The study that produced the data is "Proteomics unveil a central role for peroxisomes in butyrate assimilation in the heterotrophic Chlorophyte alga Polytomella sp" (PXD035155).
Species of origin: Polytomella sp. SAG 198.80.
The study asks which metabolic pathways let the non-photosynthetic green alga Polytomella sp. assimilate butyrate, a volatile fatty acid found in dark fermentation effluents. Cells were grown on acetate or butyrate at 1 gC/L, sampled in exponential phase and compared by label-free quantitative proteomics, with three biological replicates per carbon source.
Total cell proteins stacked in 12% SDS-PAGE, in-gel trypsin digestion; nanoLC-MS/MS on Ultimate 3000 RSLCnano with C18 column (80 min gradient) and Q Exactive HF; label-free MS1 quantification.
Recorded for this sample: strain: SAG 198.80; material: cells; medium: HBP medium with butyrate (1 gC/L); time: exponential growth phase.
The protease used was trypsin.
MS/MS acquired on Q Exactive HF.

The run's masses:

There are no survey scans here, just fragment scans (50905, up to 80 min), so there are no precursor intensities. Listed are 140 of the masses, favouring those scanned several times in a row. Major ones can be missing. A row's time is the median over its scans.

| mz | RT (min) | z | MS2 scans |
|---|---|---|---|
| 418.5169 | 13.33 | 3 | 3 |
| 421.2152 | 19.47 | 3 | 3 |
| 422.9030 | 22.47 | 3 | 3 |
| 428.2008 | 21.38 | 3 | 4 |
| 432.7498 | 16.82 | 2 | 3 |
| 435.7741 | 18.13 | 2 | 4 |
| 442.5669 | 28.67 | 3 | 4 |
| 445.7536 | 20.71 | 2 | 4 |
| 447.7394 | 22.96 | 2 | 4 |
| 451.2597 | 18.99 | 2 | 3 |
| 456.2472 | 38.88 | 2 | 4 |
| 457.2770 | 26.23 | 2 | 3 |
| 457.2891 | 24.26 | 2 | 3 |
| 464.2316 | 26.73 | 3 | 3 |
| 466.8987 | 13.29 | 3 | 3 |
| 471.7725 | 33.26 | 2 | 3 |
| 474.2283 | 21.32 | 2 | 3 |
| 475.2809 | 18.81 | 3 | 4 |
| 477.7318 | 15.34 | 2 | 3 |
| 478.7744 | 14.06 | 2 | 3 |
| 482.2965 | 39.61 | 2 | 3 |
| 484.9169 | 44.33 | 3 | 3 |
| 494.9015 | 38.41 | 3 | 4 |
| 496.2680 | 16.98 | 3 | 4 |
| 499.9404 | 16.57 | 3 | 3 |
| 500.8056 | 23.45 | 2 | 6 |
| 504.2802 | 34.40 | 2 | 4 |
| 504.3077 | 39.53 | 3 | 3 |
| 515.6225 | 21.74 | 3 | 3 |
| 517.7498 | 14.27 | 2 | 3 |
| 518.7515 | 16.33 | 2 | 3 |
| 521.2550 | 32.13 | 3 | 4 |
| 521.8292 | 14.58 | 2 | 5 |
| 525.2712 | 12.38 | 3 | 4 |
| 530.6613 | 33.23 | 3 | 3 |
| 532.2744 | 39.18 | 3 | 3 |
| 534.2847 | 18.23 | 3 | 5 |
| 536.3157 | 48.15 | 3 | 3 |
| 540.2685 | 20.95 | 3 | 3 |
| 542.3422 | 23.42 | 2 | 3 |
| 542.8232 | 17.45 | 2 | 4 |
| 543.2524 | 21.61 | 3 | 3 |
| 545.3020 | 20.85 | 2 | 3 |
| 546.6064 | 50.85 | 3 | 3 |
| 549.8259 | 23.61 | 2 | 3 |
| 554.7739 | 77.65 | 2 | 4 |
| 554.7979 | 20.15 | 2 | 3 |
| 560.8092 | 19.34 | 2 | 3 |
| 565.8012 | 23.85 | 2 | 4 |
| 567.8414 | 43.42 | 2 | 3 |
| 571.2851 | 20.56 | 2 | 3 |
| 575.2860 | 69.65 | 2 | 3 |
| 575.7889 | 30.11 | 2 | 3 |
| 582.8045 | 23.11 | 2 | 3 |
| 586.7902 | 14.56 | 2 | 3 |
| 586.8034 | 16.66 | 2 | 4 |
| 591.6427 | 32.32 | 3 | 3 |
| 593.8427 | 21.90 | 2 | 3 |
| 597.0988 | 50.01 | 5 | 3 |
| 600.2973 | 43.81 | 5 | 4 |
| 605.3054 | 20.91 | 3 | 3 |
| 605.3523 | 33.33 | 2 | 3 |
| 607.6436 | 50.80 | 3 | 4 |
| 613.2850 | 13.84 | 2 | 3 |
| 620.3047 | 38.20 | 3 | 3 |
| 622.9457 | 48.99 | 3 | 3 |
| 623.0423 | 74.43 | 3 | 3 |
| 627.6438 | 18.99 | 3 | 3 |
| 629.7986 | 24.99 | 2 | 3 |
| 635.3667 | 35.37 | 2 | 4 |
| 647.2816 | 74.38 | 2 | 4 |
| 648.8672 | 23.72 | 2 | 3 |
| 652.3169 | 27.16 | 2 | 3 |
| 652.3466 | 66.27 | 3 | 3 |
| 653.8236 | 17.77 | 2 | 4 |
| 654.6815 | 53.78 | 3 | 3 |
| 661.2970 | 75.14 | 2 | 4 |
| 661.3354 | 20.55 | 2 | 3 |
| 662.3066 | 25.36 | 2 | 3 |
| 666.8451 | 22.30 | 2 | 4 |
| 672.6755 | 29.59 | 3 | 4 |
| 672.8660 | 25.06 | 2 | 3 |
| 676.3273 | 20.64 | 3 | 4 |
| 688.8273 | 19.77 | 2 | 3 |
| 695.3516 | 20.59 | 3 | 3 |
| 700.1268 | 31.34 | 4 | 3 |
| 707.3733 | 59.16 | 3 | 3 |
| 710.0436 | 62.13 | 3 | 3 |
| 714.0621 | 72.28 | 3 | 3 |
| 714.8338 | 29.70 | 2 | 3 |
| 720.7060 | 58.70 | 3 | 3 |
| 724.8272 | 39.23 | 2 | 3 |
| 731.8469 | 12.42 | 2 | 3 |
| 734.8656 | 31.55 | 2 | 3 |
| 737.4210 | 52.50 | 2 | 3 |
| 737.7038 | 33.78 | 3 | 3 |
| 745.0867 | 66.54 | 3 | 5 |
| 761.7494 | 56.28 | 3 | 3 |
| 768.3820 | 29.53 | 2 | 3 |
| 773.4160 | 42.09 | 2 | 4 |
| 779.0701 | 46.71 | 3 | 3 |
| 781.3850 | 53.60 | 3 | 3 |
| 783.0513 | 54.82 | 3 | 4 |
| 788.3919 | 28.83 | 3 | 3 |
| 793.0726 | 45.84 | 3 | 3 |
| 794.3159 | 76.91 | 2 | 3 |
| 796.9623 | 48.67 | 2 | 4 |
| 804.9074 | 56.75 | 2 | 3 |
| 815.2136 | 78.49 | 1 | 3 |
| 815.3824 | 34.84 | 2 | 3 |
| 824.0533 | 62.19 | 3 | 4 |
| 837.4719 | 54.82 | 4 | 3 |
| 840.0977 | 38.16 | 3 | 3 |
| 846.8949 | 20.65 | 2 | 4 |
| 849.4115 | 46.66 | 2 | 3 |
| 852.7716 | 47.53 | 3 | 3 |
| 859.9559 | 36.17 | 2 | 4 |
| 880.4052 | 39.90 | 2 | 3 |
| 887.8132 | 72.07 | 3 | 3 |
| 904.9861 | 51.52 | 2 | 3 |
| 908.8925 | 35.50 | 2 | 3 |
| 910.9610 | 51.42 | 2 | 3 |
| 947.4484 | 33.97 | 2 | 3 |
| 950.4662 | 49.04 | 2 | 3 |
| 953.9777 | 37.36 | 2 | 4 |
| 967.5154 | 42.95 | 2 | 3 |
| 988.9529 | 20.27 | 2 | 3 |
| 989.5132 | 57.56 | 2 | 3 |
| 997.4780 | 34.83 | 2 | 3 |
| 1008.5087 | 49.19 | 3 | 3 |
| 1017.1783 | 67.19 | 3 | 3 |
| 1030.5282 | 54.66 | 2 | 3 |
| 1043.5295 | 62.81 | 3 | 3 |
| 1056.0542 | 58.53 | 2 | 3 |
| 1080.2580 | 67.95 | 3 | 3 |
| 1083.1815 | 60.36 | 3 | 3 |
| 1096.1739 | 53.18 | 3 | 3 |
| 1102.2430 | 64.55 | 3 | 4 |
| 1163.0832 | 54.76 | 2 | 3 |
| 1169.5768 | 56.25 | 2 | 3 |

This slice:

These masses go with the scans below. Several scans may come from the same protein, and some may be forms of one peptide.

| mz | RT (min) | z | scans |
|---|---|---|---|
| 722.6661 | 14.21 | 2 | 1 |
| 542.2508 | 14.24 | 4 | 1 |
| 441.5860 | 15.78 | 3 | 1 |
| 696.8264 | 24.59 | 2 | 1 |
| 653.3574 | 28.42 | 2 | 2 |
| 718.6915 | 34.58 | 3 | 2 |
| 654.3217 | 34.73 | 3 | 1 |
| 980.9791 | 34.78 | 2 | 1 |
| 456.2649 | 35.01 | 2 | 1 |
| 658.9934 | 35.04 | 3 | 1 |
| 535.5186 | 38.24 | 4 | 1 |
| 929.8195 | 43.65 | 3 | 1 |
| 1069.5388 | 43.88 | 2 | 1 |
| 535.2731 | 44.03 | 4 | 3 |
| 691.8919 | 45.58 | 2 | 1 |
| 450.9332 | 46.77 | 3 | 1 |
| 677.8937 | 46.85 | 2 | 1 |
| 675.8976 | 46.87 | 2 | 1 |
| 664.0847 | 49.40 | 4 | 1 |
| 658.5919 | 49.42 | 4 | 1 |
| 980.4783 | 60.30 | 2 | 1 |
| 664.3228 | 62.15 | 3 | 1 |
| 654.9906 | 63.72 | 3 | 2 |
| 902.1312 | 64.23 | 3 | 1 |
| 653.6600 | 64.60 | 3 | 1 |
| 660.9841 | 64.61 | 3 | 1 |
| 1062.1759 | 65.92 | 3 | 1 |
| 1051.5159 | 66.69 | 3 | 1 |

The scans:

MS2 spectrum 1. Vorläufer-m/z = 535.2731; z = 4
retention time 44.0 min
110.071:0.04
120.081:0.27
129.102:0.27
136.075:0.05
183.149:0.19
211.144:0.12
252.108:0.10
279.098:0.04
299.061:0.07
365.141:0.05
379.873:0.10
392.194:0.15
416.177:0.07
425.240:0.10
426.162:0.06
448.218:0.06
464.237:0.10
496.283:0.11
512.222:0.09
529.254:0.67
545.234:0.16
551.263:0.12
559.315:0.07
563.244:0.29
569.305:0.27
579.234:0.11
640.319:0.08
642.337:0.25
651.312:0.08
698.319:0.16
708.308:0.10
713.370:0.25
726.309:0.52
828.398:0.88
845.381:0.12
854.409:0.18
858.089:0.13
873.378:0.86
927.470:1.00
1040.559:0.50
Assignments:
y8: 927.47
y7: 828.40
b7: 873.38
y4: 529.25
b6: 726.31
y9: 1040.56
b5: 563.24
imm. F: 120.08
y10^2: 569.31
y1-H2O: 129.10
y6: 713.37
y5: 642.34
PL-CO internal: 183.15
b5-H2O: 545.23
y3: 392.19
PL internal: 211.14
a7: 845.38
y10^3: 379.87
PLVD internal: 425.24
y8^2: 464.24
HN internal: 252.11
y4-NH3: 512.22
GDKD internal: 416.18
DYF internal: 426.16
b4: 448.22
imm. Y: 136.08
imm. H: 110.07
DY internal: 279.10
Leading candidate: FGDKDYFKPLVDAIHNMK
ID confidence: 99%
Alternatives: none in contention

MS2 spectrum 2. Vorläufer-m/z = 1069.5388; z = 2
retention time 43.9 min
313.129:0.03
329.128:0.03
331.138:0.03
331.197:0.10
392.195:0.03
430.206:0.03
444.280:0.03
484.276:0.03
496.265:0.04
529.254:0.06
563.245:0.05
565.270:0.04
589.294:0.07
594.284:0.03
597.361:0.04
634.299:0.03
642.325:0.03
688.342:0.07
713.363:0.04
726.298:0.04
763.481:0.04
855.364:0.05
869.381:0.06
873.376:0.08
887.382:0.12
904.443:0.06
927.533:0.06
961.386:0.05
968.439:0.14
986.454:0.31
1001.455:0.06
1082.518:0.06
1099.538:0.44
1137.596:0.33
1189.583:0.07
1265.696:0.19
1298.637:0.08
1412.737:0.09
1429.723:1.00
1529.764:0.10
Same neutral mass as scan 1, in a different charge state and at about the same time. Recurring here: that scan's b5, b6, b7, y3, y4, y5 and y6.
Assignments:
y10: 1137.60
y11: 1265.70
y12: 1412.74
b7: 873.38
b8: 1001.46
y4: 529.25
b5: 563.25
b7-H2O: 855.36
b6: 726.30
y6: 713.36
y5: 642.33
b4-H2O: 430.21
y3: 392.20
Leading candidate: FGDKDYFKPLVDAIHNMK
ID confidence: 90%
Alternatives: none in contention

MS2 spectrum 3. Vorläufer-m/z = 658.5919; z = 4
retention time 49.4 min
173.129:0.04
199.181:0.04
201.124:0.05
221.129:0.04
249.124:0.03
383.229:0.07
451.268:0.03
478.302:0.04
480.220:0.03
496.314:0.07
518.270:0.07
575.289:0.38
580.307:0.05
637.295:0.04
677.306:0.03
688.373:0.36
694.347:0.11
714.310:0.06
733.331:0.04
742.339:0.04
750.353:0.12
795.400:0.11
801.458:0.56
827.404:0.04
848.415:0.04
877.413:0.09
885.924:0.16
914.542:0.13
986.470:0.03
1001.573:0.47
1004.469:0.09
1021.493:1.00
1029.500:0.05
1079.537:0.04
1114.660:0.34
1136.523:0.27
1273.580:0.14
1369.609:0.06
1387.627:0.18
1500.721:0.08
Assignments:
y8: 1021.49
y9: 1136.52
y11: 1387.63
y15^2: 885.92
y10: 1273.58
y5: 694.35
y6: 795.40
y8-NH3: 1004.47
y15-NH3^2: 877.41
y12: 1500.72
y11-H2O: 1369.61
SI internal: 201.12
y4: 580.31
y18^2: 1029.50
y10^2: 637.30
y12-NH3^2: 742.34
y14-H2O^2: 848.42
SI-CO internal: 173.13
a2: 199.18
TF-CO internal: 221.13
INHD internal: 480.22
TF internal: 249.12
y3: 451.27
Leading candidate: IITFVSSIGNVINHDPETNEYLR
ID confidence: 99%
Alternatives: none in contention

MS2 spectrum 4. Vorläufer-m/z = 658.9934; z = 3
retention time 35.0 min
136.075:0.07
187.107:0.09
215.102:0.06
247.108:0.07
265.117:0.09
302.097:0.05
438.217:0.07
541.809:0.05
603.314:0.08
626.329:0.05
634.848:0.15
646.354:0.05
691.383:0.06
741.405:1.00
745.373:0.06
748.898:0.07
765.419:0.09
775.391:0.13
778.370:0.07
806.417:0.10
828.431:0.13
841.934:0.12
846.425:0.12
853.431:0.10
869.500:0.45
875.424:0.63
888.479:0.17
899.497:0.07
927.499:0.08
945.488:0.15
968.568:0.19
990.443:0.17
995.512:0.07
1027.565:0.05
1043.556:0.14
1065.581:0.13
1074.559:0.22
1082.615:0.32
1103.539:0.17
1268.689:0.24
Assignments:
y6: 741.41
y7: 869.50
y9: 1082.62
y10: 1268.69
y8: 968.57
y10^2: 634.85
y9-NH3: 1065.58
y14^2: 841.93
y13^2: 806.42
a2: 265.12
y12^2: 748.90
imm. Y: 136.08
y11^2: 691.38
ADD internal: 302.10
y10-NH3^2: 626.33
y9^2: 541.81
Leading candidate: EYADDIWNVKPC(+71.04)RPVV
ID confidence: 70%
Alternatives: none in contention

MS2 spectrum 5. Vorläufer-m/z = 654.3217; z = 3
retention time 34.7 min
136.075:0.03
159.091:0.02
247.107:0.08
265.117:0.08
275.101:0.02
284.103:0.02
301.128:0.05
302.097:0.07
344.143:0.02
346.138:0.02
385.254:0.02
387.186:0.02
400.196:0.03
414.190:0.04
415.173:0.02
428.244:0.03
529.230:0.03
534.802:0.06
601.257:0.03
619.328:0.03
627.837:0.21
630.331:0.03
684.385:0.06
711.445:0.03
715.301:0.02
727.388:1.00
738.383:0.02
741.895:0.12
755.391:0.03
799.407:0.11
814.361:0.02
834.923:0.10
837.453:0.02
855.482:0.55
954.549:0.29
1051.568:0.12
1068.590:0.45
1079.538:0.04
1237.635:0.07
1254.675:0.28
Assignments:
y6: 727.39
y7: 855.48
y9: 1068.59
y8: 954.55
y10: 1254.68
y10^2: 627.84
y9-NH3: 1051.57
y12^2: 741.90
y13^2: 799.41
y14^2: 834.92
a2: 265.12
y10-NH3: 1237.64
ADD internal: 302.10
y9^2: 534.80
y11^2: 684.39
WN internal: 301.13
PC(+57.02)R internal: 414.19
imm. Y: 136.08
WNV internal: 400.20
y5: 630.33
y7^2: 428.24
y10-NH3^2: 619.33
b2-H2O: 275.10
imm. W: 159.09
b3-H2O: 346.14
DDI internal: 344.14
Leading candidate: EYADDIWNVKPC(+57.02)RPVV
ID confidence: 99%
Alternatives: none in contention

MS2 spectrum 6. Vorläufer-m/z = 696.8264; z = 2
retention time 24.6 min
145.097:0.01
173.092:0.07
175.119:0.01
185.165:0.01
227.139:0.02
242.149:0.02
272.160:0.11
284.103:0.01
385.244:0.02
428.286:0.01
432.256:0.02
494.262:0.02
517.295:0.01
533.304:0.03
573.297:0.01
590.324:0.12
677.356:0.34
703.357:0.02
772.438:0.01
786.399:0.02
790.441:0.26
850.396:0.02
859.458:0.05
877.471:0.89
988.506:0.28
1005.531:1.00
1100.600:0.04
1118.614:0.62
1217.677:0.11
Assignments:
y8-CH4SO: 786.40
y8: 850.40
y7: 703.36
b2-NH3: 284.10
y5: 517.30
Leading candidate: WNEIM(+15.99)ADIEAGK
ID confidence: 90%
Alternatives: none in contention
Further peaks fit a co-eluting peptide: TAVIQSLSGTGSLR [z=2] - b2 173.09, y1 175.12, b3 272.16, b4 385.24, y4 432.26, y5 533.30, y6 590.32, y7 677.36, y8 790.44, y9 877.47, y10 1005.53, y11 1118.61, y12 1217.68

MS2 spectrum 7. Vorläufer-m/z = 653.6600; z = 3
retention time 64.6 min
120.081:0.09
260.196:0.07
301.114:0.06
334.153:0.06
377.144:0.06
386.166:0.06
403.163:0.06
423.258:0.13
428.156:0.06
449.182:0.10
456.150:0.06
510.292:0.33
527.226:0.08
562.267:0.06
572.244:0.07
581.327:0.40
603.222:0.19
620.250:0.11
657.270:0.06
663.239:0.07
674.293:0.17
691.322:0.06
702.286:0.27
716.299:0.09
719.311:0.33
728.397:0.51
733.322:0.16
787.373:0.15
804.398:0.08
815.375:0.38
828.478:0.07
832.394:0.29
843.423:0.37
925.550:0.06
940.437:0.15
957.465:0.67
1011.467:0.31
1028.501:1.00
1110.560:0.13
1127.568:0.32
Assignments:
y9: 1028.50
y8: 957.47
y6: 728.40
y5: 581.33
b7-NH3: 815.38
y7: 843.42
b6: 719.31
y4: 510.29
y10: 1127.57
y9-NH3: 1011.47
b7: 832.39
b6-NH3: 702.29
y8-NH3: 940.44
y3: 423.26
DWF internal: 449.18
imm. F: 120.08
a7: 804.40
b5: 572.24
y2: 260.20
AND internal: 301.11
NDF internal: 377.14
a6: 691.32
DWFL internal: 562.27
b4: 386.17
WF internal: 334.15
Leading candidate: VGNDWFLVANDFASYLK
ID confidence: 99%
Alternatives: none in contention

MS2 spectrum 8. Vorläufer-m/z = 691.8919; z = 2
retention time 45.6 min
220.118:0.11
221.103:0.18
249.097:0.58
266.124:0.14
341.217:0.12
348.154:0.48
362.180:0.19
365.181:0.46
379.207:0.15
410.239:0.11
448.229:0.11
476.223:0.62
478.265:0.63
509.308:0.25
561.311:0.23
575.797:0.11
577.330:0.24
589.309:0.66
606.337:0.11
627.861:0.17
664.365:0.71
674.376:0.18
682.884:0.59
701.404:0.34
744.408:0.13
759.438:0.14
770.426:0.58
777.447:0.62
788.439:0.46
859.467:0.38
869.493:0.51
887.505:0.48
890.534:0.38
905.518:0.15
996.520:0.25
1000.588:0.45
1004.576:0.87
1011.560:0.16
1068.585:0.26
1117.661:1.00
Assignments:
y9: 1117.66
y8: 1004.58
y5: 664.37
b5-NH3: 589.31
y3: 478.27
y6: 777.45
b4-NH3: 476.22
precursor-H2O^2: 682.88
b2-NH3: 249.10
b8-H2O: 887.51
y2-NH3: 348.15
y2: 365.18
b7-H2O: 788.44
b9-H2O: 1000.59
y7: 890.53
b6-H2O: 701.40
y4: 577.33
b3-NH3: 362.18
y10^2: 627.86
b8: 905.52
b3: 379.21
y6-H2O: 759.44
b2: 266.12
LNL internal: 341.22
b5: 606.34
Leading candidate: QHLNLLSVIW(+31.99)K
ID confidence: 90%
Alternatives: none in contention

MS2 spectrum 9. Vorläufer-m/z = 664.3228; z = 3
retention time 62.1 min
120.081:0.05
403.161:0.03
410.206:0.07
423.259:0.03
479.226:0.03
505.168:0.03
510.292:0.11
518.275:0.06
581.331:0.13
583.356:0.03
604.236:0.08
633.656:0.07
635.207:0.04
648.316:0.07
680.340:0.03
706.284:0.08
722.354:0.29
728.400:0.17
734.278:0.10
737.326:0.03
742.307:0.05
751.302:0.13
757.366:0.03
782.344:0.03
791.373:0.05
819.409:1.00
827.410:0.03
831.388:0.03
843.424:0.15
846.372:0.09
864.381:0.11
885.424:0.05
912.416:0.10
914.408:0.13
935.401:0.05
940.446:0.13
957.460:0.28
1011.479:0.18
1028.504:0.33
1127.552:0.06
Against scan 7, this peptide measures about 31.99 Da heavier. Recurring here: that scan's y3, y4, y5, y6, y7, y8, y9 and y10. Moved by the same mass: scan 7's b5 to 604.24, b6 to 751.30, b7 to 864.38.
Assignments:
y9: 1028.50
y8: 957.46
y9-NH3: 1011.48
y6: 728.40
y7: 843.42
y8-NH3: 940.45
y5: 581.33
b6: 751.30
b7: 864.38
y4: 510.29
b6-NH3: 734.28
b7-H2O: 846.37
b5: 604.24
y10: 1127.55
imm. F: 120.08
GNDW(+31.99) internal: 505.17
W(+31.99)FL internal: 479.23
y3: 423.26
Leading candidate: VGNDW(+31.99)FLVANDFASYLK
ID confidence: 80%
Alternatives: none in contention

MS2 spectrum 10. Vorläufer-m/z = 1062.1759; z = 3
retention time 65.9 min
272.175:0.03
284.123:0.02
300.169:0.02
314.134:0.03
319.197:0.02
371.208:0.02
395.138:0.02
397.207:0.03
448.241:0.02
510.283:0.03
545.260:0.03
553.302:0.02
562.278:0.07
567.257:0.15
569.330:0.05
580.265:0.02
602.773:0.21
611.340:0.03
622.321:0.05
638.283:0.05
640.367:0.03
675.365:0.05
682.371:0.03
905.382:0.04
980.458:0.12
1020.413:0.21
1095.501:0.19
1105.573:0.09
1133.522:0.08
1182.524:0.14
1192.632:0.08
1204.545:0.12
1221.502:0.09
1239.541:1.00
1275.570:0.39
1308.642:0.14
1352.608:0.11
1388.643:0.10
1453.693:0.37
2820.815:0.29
Assignments:
y11: 1239.54
b11: 1275.57
y13: 1453.69
b8: 1020.41
y9: 1095.50
y10: 1182.52
b10: 1204.55
y8: 980.46
y12: 1352.61
b12: 1388.64
b9: 1133.52
y5: 562.28
y6: 675.37
b7: 905.38
PDLA internal: 397.21
a2: 272.18
y5-NH3: 545.26
b3: 371.21
y4: 448.24
y3: 319.20
AYC(+57.02) internal: 395.14
b2: 300.17
Leading candidate: WLAYC(+57.02)NPDLAALITETLGSDSW(+31.99)INETAK
ID confidence: 85%
Alternatives: none in contention

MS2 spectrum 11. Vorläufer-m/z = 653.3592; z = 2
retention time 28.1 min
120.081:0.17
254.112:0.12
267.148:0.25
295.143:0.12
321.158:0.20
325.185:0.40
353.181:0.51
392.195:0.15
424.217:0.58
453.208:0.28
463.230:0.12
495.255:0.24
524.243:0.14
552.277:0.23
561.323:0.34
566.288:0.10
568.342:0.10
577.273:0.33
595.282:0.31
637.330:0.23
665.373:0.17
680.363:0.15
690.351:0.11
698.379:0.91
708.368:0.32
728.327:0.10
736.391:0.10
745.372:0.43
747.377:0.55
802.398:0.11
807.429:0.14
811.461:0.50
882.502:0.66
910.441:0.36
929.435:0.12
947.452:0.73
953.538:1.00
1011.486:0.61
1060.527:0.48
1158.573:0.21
Assignments:
y9: 953.54
y6: 698.38
b10: 947.45
y8: 882.50
b5: 424.22
b4: 353.18
y7: 811.46
b11: 1060.53
a4: 325.19
y5: 561.32
IHSD internal: 453.21
b6: 495.26
y6-H2O: 680.36
b3: 254.11
b10-H2O: 929.44
Leading candidate: VN(-17.03)GVAAIHSDIVK
ID confidence: 70%
Alternatives: none in contention

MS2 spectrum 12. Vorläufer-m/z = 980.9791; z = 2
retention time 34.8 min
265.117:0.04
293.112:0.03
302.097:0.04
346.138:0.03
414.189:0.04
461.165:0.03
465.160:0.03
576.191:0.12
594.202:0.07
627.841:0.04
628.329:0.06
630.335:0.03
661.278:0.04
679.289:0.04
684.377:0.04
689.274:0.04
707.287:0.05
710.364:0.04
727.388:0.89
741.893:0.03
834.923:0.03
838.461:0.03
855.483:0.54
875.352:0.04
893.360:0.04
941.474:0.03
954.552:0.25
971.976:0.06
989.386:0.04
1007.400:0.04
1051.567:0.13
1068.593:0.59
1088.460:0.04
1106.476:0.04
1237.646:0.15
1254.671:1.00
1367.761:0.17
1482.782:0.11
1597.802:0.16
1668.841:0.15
The same neutral mass as scan 5, at another charge and at about the same time. Shared peaks include scan 5's y7, y8, y9, y10, y10^2, y11^2, y12^2 and y14^2.
Assignments:
y10: 1254.67
y6: 727.39
y9: 1068.59
y7: 855.48
y8: 954.55
y11: 1367.76
y13: 1597.80
y14: 1668.84
y10-NH3: 1237.65
y9-NH3: 1051.57
b5-H2O: 576.19
y12: 1482.78
b5: 594.20
precursor-H2O^2: 971.98
b6: 707.29
a6: 679.29
b9: 1106.48
PC(+57.02)R internal: 414.19
ADD internal: 302.10
a2: 265.12
b6-H2O: 689.27
y6-NH3: 710.36
b7-H2O: 875.35
b7: 893.36
y10^2: 627.84
b9-H2O: 1088.46
b8: 1007.40
y11^2: 684.38
b8-H2O: 989.39
y7-NH3: 838.46
b4-H2O: 461.17
b3-H2O: 346.14
y12^2: 741.89
y5: 630.34
y14^2: 834.92
b2: 293.11
YADD internal: 465.16
Leading candidate: EYADDIWNVKPC(+57.02)RPVV
ID confidence: 99%
Alternatives: none in contention

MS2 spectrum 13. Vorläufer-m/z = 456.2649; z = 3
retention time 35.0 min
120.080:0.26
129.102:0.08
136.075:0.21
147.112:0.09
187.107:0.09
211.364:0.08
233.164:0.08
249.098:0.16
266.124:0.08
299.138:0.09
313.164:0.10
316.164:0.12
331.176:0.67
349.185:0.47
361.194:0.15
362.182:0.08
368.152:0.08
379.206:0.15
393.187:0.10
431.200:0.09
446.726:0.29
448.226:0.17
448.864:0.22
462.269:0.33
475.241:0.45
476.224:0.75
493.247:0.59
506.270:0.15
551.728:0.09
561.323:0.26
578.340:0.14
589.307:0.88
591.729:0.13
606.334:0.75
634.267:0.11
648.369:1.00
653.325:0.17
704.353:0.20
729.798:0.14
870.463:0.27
Relative to scan 8, the neutral mass is about 16.00 Da lighter. The peaks in common include scan 8's b2, b3 and b5. Shifted by that mass: that scan's y2 to 349.19, y3 to 462.27, y5 to 648.37.
Assignments:
y5: 648.37
b5-NH3: 589.31
b5: 606.33
b4-NH3: 476.22
y2-H2O: 331.18
b4: 493.25
y2: 349.19
b4-H2O: 475.24
y3: 462.27
b2-NH3: 249.10
b3: 379.21
b3-H2O: 361.19
a5: 578.34
IW(+15.99) internal: 316.16
SV internal: 187.11
y1: 147.11
y1-H2O: 129.10
b3-NH3: 362.18
b2: 266.12
Leading candidate: QHLNLLSVIW(+15.99)K
ID confidence: 90%
Alternatives: none in contention

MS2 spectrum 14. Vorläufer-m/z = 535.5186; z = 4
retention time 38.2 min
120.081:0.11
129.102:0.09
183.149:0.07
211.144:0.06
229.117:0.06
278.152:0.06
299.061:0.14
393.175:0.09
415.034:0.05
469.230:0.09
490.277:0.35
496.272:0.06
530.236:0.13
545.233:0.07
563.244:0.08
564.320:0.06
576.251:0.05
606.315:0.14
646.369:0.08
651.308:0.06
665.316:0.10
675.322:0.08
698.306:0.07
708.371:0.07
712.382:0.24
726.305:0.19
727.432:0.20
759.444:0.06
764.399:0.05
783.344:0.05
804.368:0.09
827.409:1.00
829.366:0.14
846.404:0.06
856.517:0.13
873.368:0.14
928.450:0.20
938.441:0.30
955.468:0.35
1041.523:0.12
Relative to scan 1, the neutral mass is about 0.98 Da heavier. The peaks in common include that scan's b5, b6 and b7. Shifted by that mass: that scan's y3 to 393.18, y4 to 530.24, y7 to 829.37, y8 to 928.45, y9 to 1041.52.
Assignments:
y8: 928.45
b6: 726.31
b10^2: 606.32
y7: 829.37
b7: 873.37
y4: 530.24
y9: 1041.52
imm. F: 120.08
y1-H2O: 129.10
y3: 393.18
b5: 563.24
a6: 698.31
b5-H2O: 545.23
y2: 278.15
PLVDA internal: 496.27
Leading candidate: FGDKDYFKPLVDAIHN(+0.98)MK
ID confidence: 90%
Alternatives: none in contention

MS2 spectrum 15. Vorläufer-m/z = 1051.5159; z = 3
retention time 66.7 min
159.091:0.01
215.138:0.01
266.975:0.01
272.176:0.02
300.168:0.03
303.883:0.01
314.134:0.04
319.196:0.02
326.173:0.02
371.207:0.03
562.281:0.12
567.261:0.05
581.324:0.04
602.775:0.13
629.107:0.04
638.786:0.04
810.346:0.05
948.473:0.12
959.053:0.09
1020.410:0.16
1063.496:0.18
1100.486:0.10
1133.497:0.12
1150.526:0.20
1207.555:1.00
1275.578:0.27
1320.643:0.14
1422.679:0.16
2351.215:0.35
Relative to scan 10, the neutral mass is about 31.98 Da lighter. The peaks in common include scan 10's b2, b3, b8, b9, b11, y3 and y5. Moved by the same mass: scan 10's y8 to 948.47, y10 to 1150.53, y11 to 1207.56, y12 to 1320.64.
Assignments:
y11: 1207.56
b11: 1275.58
y10: 1150.53
y9: 1063.50
b8: 1020.41
y12: 1320.64
b9: 1133.50
y5: 562.28
y8: 948.47
y10-NH3^2: 567.26
PDLAAL internal: 581.32
b3: 371.21
b2: 300.17
a2: 272.18
y3: 319.20
IT internal: 215.14
imm. W: 159.09
Leading candidate: WLAYC(+57.02)NPDLAALITETLGSDSWINETAK
ID confidence: 90%
Alternatives: none in contention

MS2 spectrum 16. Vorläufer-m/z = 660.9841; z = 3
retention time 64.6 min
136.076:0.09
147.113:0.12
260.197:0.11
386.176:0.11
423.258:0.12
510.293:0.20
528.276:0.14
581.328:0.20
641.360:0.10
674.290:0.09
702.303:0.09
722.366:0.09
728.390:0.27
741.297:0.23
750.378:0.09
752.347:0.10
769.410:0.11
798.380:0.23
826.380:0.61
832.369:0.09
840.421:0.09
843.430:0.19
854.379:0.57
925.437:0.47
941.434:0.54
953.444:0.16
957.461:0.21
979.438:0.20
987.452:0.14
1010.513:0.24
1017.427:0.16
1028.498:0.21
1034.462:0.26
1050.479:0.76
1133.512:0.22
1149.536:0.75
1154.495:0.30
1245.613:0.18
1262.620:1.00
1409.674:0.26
Relative to scan 7, this peptide measures about 21.97 Da heavier. Shared peaks include scan 7's y2, y3, y4, y5, y6, y7, y8 and y9. Moved by the same mass: scan 7's b6 to 741.30, b7 to 854.38.
Assignments:
a7: 826.38
b7: 854.38
y16^2: 941.43
y6: 728.39
y9-H2O: 1010.51
b6: 741.30
y8: 957.46
y9: 1028.50
y4: 510.29
y5: 581.33
y7: 843.43
b8: 953.44
y1: 147.11
y3: 423.26
y2: 260.20
imm. Y: 136.08
Leading candidate: VGNDWFLVANDFASYLK with a sodium ion in place of a proton (+21.982 Da); the site is not settled
ID confidence: 90%
Alternatives: none in contention

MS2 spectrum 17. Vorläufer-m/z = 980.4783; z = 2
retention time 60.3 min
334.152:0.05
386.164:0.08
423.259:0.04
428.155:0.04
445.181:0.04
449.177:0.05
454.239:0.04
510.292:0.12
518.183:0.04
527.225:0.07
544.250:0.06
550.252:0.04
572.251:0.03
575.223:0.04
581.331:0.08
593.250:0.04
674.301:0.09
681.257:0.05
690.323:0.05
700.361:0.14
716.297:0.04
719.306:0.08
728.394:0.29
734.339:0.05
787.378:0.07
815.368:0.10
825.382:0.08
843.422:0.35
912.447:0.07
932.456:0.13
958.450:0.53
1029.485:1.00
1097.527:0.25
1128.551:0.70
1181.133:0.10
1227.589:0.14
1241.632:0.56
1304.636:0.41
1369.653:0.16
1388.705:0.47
Relative to scan 7, the neutral mass is about 0.98 Da heavier. The peaks in common include scan 7's b4, b5, b6, y3, y4, y5, y6 and y7. Moved by the same mass: that scan's y8 to 958.45, y9 to 1029.49, y10 to 1128.55.
Assignments:
y9: 1029.49
y10: 1128.55
y11: 1241.63
y8: 958.45
y12: 1388.71
y7: 843.42
y6: 728.39
y4: 510.29
b7-NH3: 815.37
b4: 386.16
b6: 719.31
y5: 581.33
a5: 544.25
DWF internal: 449.18
WF internal: 334.15
y3: 423.26
b5: 572.25
Leading candidate: VGNDWFLVAN(+0.98)DFASYLK
ID confidence: 99%
Alternatives: none in contention

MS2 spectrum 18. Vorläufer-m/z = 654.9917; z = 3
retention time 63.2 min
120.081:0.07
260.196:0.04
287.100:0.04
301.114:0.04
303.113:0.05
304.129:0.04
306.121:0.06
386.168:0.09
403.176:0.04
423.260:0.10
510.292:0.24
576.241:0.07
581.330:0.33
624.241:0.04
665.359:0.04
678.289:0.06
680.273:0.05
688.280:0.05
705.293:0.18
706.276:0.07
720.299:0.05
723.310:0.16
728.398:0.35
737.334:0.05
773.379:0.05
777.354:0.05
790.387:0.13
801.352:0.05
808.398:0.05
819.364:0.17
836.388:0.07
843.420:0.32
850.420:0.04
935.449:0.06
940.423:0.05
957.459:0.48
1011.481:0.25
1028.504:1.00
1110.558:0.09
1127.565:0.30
Relative to scan 7, the neutral mass is about 4.00 Da heavier. Shared peaks include that scan's y3, y4, y5, y6, y7, y8, y9 and y10. Shifted by that mass: scan 7's b5 to 576.24, b6 to 723.31, b7 to 836.39.
Assignments:
y9: 1028.50
y8: 957.46
y6: 728.40
y5: 581.33
y7: 843.42
y10: 1127.57
y9-NH3: 1011.48
y4: 510.29
b6-H2O: 705.29
b7-NH3: 819.36
b6: 723.31
y3: 423.26
b4: 386.17
y10-NH3: 1110.56
b6-NH3: 706.28
b5: 576.24
imm. F: 120.08
b7: 836.39
a7: 808.40
AND internal: 301.11
y2: 260.20
GND internal: 287.10
Leading candidate: VGNDW(+3.99)FLVANDFASYLK
ID confidence: 90%
Alternatives: none in contention

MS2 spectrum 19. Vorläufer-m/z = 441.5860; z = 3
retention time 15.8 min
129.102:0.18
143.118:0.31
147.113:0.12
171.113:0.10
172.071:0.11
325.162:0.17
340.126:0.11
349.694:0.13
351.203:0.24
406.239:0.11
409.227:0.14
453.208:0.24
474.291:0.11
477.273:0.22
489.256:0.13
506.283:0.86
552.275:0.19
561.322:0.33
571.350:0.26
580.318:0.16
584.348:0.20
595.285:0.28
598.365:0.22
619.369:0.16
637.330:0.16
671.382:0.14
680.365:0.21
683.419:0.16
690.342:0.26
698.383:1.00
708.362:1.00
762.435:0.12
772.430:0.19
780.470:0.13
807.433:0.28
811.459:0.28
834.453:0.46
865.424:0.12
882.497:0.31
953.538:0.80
Assignments:
y6: 698.38
y9: 953.54
y5: 561.32
y8: 882.50
y7: 811.46
IHSD internal: 453.21
y9^2: 477.27
y6-H2O: 680.37
y1-H2O: 129.10
y6^2: 349.69
y1: 147.11
y7^2: 406.24
HSD internal: 340.13
y4: 474.29
Leading candidate: VNGVAAIHSDIVK
ID confidence: 99%
Alternatives: none in contention

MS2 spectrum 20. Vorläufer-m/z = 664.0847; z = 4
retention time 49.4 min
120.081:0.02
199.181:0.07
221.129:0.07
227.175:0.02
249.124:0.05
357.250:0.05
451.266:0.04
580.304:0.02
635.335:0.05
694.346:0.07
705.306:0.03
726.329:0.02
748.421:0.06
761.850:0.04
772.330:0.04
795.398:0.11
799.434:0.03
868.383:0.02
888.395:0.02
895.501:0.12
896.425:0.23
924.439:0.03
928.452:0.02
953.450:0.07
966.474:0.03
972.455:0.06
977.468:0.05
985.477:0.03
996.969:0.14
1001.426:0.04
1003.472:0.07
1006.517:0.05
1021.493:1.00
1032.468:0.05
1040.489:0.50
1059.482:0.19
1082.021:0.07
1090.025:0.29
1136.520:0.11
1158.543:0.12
Against scan 3, the neutral mass is about 21.97 Da heavier. Shared peaks include scan 3's y3, y4, y5, y6 and y8. Shifted by that mass, divided by the ion's charge: scan 3's y18^2 to 1040.49.
Assignments:
y8: 1021.49
y18^2: 1040.49
y19^2: 1090.03
y17^2: 996.97
y6: 795.40
TF-CO internal: 221.13
y16^2: 953.45
y8-H2O: 1003.47
y5: 694.35
a2: 199.18
b7: 748.42
TF internal: 249.12
y12^2: 761.85
y3: 451.27
y7: 924.44
y11^2: 705.31
b2: 227.18
y4: 580.30
imm. F: 120.08
y15-NH3^2: 888.40
Leading candidate: IITFVSSIGNVINHDPETNEYLR and a sodium ion in place of a proton (+21.982 Da), position not fixed by the fragments
ID confidence: 90%
Alternatives: none in contention

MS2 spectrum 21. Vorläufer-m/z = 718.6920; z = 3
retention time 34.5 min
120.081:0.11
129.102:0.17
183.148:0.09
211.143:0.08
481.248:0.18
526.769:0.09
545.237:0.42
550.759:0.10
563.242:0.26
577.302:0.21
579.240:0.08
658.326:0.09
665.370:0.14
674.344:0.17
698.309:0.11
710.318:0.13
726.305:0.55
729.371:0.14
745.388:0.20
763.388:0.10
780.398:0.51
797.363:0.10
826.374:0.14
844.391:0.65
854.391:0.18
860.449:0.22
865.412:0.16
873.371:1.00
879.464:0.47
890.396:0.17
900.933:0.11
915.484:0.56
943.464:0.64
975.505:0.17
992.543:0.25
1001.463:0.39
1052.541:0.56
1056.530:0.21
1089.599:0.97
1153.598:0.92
Relative to scan 1, this peptide measures about 15.99 Da heavier. Shared peaks include scan 1's b5, b6 and b7. Moved by the same mass: scan 1's y5 to 658.33, y6 to 729.37, y7 to 844.39, y8 to 943.46, y9 to 1056.53.
Assignments:
b7: 873.37
y10-CH4SO: 1089.60
y10: 1153.60
y7: 844.39
y8: 943.46
b6: 726.31
y7-CH4SO: 780.40
y8-CH4SO: 879.46
b5-H2O: 545.24
b8: 1001.46
b5: 563.24
y9-CH4SO: 992.54
y10^2: 577.30
y9: 1056.53
y4-CH4SO: 481.25
y1-H2O: 129.10
y16^2: 975.51
b15-NH3^2: 865.41
y6-CH4SO: 665.37
y6: 729.37
y7-H2O: 826.37
a6: 698.31
imm. F: 120.08
y5: 658.33
PL-CO internal: 183.15
PL internal: 211.14
Leading candidate: FGDKDYFKPLVDAIHNM(+15.99)K
ID confidence: 99%
Alternatives: none in contention

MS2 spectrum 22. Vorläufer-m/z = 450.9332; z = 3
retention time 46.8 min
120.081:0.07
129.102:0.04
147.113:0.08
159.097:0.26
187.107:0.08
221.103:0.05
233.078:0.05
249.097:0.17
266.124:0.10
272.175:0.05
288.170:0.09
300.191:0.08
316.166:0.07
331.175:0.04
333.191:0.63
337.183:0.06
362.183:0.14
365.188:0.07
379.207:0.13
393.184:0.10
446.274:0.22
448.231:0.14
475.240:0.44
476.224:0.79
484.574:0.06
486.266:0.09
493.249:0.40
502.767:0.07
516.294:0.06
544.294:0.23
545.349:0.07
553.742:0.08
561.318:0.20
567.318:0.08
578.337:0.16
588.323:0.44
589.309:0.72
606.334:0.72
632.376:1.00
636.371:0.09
Relative to scan 13, the neutral mass is about 16.00 Da lighter. Recurring here: that scan's b2, b3, b4, b5 and y1. Moved by the same mass: that scan's y2 to 333.19, y3 to 446.27, y5 to 632.38.
Assignments:
y5: 632.38
b4-NH3: 476.22
b5: 606.33
b5-NH3: 589.31
y2: 333.19
b4-H2O: 475.24
b5-H2O: 588.32
b4: 493.25
y3: 446.27
b2-NH3: 249.10
a5: 578.34
b3-NH3: 362.18
b3: 379.21
b2: 266.12
SVIW internal: 486.27
LSV internal: 300.19
y1: 147.11
SV internal: 187.11
y4: 545.35
y2-NH3: 316.17
y1-H2O: 129.10
Leading candidate: QHLNLLSVIWK
ID confidence: 99%
Alternatives: none in contention

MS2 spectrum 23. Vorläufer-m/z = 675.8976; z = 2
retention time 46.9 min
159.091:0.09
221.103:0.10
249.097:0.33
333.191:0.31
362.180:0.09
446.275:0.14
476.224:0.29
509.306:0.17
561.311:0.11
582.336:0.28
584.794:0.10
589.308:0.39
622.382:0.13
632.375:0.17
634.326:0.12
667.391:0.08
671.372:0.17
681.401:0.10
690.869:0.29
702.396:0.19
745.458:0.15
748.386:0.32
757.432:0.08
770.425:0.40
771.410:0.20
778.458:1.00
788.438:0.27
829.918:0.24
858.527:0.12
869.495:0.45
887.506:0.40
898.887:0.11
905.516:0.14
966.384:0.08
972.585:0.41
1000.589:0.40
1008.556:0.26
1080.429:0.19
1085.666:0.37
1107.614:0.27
The same neutral mass as scan 22, in a different charge state and at about the same time. The peaks in common include that scan's y2, y3 and y5.
Assignments:
y8: 972.59
b9-H2O: 1000.59
b8-H2O: 887.51
b5-NH3: 589.31
y9: 1085.67
b2-NH3: 249.10
y2: 333.19
b4-NH3: 476.22
b7-H2O: 788.44
b6-NH3: 702.40
y5: 632.38
y6: 745.46
b8: 905.52
y3: 446.28
imm. W: 159.09
b3-NH3: 362.18
Leading candidate: QHLNLLSVIWK
ID confidence: 99%
Alternatives: none in contention

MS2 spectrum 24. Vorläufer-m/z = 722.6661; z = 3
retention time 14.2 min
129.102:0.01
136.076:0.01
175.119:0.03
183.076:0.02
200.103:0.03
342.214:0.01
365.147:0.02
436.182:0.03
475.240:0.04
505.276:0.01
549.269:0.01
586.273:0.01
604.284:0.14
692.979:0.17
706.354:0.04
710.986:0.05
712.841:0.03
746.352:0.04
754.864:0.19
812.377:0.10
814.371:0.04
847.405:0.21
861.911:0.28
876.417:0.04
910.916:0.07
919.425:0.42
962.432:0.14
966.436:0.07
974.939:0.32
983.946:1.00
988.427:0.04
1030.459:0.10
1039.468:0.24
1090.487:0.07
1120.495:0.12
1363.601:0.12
Assignments:
y15^2: 983.95
y14^2: 919.43
y15-H2O^2: 974.94
y13^2: 861.91
y16-NH3^2: 1039.47
y6: 847.41
y11^2: 754.86
y4: 604.28
y7: 962.43
y12^2: 812.38
y8: 1090.49
y14-NH3^2: 910.92
b7: 814.37
y11-NH3^2: 746.35
y3: 475.24
y1: 175.12
b2: 200.10
b2-NH3: 183.08
y4-H2O: 586.27
imm. Y: 136.08
Leading candidate: AQEDVDRVYQDKDEWNR
ID confidence: 99%
Alternatives: none in contention

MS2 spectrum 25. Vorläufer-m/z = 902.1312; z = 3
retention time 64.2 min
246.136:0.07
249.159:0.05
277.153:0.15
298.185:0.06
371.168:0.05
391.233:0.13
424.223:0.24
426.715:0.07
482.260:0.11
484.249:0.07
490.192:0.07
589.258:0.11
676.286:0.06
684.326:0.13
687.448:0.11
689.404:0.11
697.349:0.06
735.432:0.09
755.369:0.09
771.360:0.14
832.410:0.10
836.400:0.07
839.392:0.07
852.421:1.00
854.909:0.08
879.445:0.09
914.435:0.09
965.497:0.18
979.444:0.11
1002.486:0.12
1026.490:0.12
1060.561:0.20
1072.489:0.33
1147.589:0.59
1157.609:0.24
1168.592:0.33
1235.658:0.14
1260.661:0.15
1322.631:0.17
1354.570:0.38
Assignments:
y8: 852.42
b3: 424.22
y10-H2O: 1060.56
y9: 965.50
b2: 277.15
y6: 684.33
b8: 1026.49
PDYNV internal: 589.26
PAAEL internal: 482.26
y7: 755.37
PDYN internal: 490.19
y4: 484.25
y8^2: 426.72
a2: 249.16
y3: 371.17
Leading candidate: LYFLPDYNVSLAETIIPAAELSQH
ID confidence: 90%
Alternatives: none in contention

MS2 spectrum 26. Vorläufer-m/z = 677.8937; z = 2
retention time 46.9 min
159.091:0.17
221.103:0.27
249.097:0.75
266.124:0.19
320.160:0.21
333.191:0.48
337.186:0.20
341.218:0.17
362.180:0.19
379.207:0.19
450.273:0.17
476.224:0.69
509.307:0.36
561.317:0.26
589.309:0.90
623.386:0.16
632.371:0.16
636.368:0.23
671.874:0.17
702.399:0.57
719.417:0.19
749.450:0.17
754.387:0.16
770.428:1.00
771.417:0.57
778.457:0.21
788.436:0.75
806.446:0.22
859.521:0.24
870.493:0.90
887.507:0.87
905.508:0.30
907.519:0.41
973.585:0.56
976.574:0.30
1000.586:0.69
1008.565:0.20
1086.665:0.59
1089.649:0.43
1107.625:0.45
Compared with scan 23, this peptide measures about 3.99 Da heavier. Recurring here: that scan's b8. Moved by the same mass: that scan's y2 to 337.19, y3 to 450.27, y5 to 636.37, y6 to 749.45, y8 to 976.57.
Assignments:
b5-NH3: 589.31
b8-H2O: 887.51
b7-H2O: 788.44
b2-NH3: 249.10
b4-NH3: 476.22
b9-H2O: 1000.59
b6-NH3: 702.40
y9: 1089.65
y8: 976.57
b8: 905.51
y5: 636.37
b7: 806.45
a7: 778.46
y2-NH3: 320.16
y2: 337.19
b3: 379.21
b2: 266.12
b6: 719.42
b3-NH3: 362.18
LNL internal: 341.22
y6: 749.45
imm. W: 159.09
y3: 450.27
Leading candidate: QHLNLLSVIW(+3.99)K
ID confidence: 75%
Alternatives: none in contention

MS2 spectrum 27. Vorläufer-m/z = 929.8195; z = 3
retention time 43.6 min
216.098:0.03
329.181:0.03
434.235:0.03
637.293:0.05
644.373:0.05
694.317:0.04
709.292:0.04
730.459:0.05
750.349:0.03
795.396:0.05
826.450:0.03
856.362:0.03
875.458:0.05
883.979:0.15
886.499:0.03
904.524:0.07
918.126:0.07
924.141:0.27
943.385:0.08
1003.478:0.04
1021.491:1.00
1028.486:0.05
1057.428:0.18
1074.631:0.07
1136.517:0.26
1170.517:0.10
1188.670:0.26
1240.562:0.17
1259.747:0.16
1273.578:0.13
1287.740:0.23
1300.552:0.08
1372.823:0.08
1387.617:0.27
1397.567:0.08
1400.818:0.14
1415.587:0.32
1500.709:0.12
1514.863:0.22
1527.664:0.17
Relative to scan 3, the neutral mass is about 156.10 Da heavier. Recurring here: that scan's y6, y8, y9, y10, y10^2, y11 and y12.
Assignments:
y8: 1021.49
precursor-NH3^3: 924.14
y11: 1387.62
y9: 1136.52
b11: 1188.67
b12: 1287.74
b14: 1514.86
a12: 1259.75
b16^2: 883.98
b13: 1400.82
y10: 1273.58
y12: 1500.71
a13: 1372.82
b10: 1074.63
b8: 904.52
y6: 795.40
b6: 730.46
y10^2: 637.29
b12^2: 644.37
b16-NH3^2: 875.46
y8-H2O: 1003.48
y11^2: 694.32
TN internal: 216.10
y3-NH3: 434.24
Leading candidate: RIITFVSSIGNVINHDPETNEYLR
ID confidence: 90%
Alternatives: none in contention

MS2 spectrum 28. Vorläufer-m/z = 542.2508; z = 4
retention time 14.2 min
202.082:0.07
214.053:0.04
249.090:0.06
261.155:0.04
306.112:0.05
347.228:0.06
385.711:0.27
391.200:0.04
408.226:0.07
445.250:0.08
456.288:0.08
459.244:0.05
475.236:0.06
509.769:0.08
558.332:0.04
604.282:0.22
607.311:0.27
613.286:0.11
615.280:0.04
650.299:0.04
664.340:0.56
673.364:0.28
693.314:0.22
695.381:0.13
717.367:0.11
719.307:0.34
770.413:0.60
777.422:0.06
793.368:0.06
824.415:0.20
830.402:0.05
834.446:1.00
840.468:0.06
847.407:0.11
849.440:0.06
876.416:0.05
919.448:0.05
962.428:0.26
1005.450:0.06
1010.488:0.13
Same neutral mass as scan 24, at another charge and at about the same time. Shared peaks include scan 24's y3, y4, y6 and y7.
Assignments:
y5: 719.31
y7: 962.43
y4: 604.28
y14^3: 613.29
y6: 847.41
y3: 475.24
Leading candidate: AQEDVDRVYQDKDEWNR
ID confidence: 90%
Alternatives: none in contention

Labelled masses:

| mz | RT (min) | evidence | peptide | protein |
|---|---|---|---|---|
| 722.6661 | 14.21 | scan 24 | AQEDVDRVYQDKDEWNR | Alpha-1,4 glucan phosphorylase (A0A7S0V133) |
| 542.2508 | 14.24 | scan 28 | AQEDVDRVYQDKDEWNR | Alpha-1,4 glucan phosphorylase (A0A7S0V133) |
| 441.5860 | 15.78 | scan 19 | VNGVAAIHSDIVK | Alpha-1,4 glucan phosphorylase (A0A7S0V133) |
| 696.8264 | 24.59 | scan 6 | WNEIM(+15.99)ADIEAGK | Alpha-1,4 glucan phosphorylase (A0A7S0V133) |
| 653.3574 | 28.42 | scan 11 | VN(-17.03)GVAAIHSDIVK (uncertain) | Alpha-1,4 glucan phosphorylase (A0A7S0V133), if the peptide is right |
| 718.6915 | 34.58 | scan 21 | FGDKDYFKPLVDAIHNM(+15.99)K | Alpha-1,4 glucan phosphorylase (A0A7S0V133) |
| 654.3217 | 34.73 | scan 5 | EYADDIWNVKPC(+57.02)RPVV | Alpha-1,4 glucan phosphorylase (A0A7S0V133) |
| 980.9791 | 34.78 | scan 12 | EYADDIWNVKPC(+57.02)RPVV | Alpha-1,4 glucan phosphorylase (A0A7S0V133) |
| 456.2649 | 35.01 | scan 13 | QHLNLLSVIW(+15.99)K | Alpha-1,4 glucan phosphorylase (A0A7S0V133) |
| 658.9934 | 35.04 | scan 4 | EYADDIWNVKPC(+71.04)RPVV (uncertain) | Alpha-1,4 glucan phosphorylase (A0A7S0V133), if the peptide is right |
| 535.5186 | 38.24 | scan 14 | FGDKDYFKPLVDAIHN(+0.98)MK | Alpha-1,4 glucan phosphorylase (A0A7S0V133) |
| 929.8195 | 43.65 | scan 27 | RIITFVSSIGNVINHDPETNEYLR | Alpha-1,4 glucan phosphorylase (A0A7S0V133) |
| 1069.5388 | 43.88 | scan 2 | FGDKDYFKPLVDAIHNMK | Alpha-1,4 glucan phosphorylase (A0A7S0V133) |
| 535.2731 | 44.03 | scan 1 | FGDKDYFKPLVDAIHNMK | Alpha-1,4 glucan phosphorylase (A0A7S0V133) |
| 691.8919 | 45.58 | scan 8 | QHLNLLSVIW(+31.99)K | Alpha-1,4 glucan phosphorylase (A0A7S0V133) |
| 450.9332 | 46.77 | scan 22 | QHLNLLSVIWK | Alpha-1,4 glucan phosphorylase (A0A7S0V133) |
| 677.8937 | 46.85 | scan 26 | QHLNLLSVIW(+3.99)K (uncertain) | Alpha-1,4 glucan phosphorylase (A0A7S0V133), if the peptide is right |
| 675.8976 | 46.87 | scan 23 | QHLNLLSVIWK | Alpha-1,4 glucan phosphorylase (A0A7S0V133) |
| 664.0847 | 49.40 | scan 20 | IITFVSSIGNVINHDPETNEYLR and a sodium ion in place of a proton (+21.982 Da), position not fixed by the fragments | Alpha-1,4 glucan phosphorylase (A0A7S0V133) |
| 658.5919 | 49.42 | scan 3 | IITFVSSIGNVINHDPETNEYLR | Alpha-1,4 glucan phosphorylase (A0A7S0V133) |
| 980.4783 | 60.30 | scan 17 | VGNDWFLVAN(+0.98)DFASYLK | Alpha-1,4 glucan phosphorylase (A0A7S0V133) |
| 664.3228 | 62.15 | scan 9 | VGNDW(+31.99)FLVANDFASYLK (uncertain) | Alpha-1,4 glucan phosphorylase (A0A7S0V133), if the peptide is right |
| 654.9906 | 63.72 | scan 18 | VGNDW(+3.99)FLVANDFASYLK | Alpha-1,4 glucan phosphorylase (A0A7S0V133) |
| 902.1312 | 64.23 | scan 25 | LYFLPDYNVSLAETIIPAAELSQH | Alpha-1,4 glucan phosphorylase (A0A7S0V133) |
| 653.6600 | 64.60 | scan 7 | VGNDWFLVANDFASYLK | Alpha-1,4 glucan phosphorylase (A0A7S0V133) |
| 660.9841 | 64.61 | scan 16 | VGNDWFLVANDFASYLK with a sodium ion in place of a proton (+21.982 Da) (unlocalised) | Alpha-1,4 glucan phosphorylase (A0A7S0V133) |
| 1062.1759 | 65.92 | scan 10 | WLAYC(+57.02)NPDLAALITETLGSDSW(+31.99)INETAK | Alpha-1,4 glucan phosphorylase (A0A7S0V133) |
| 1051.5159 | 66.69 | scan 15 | WLAYC(+57.02)NPDLAALITETLGSDSWINETAK | Alpha-1,4 glucan phosphorylase (A0A7S0V133) |

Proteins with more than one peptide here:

- Scans 1, 2, 3, 5, 6, 7, 8, 10, 12, 13, 14, 15, 16, 17, 18, 19, 20, 21, 22, 23, 24, 25, 27 and 28: 11 peptides of Alpha-1,4 glucan phosphorylase (PPAR00522_LOCUS10682, A0A7S0V133, Polytomella parva). These scans cover residues 495-507, 534-561, 620-630, 665-712, 781-844 and 864-879 of its 879 residues. Scans 4, 9, 11 and 26 may belong here too.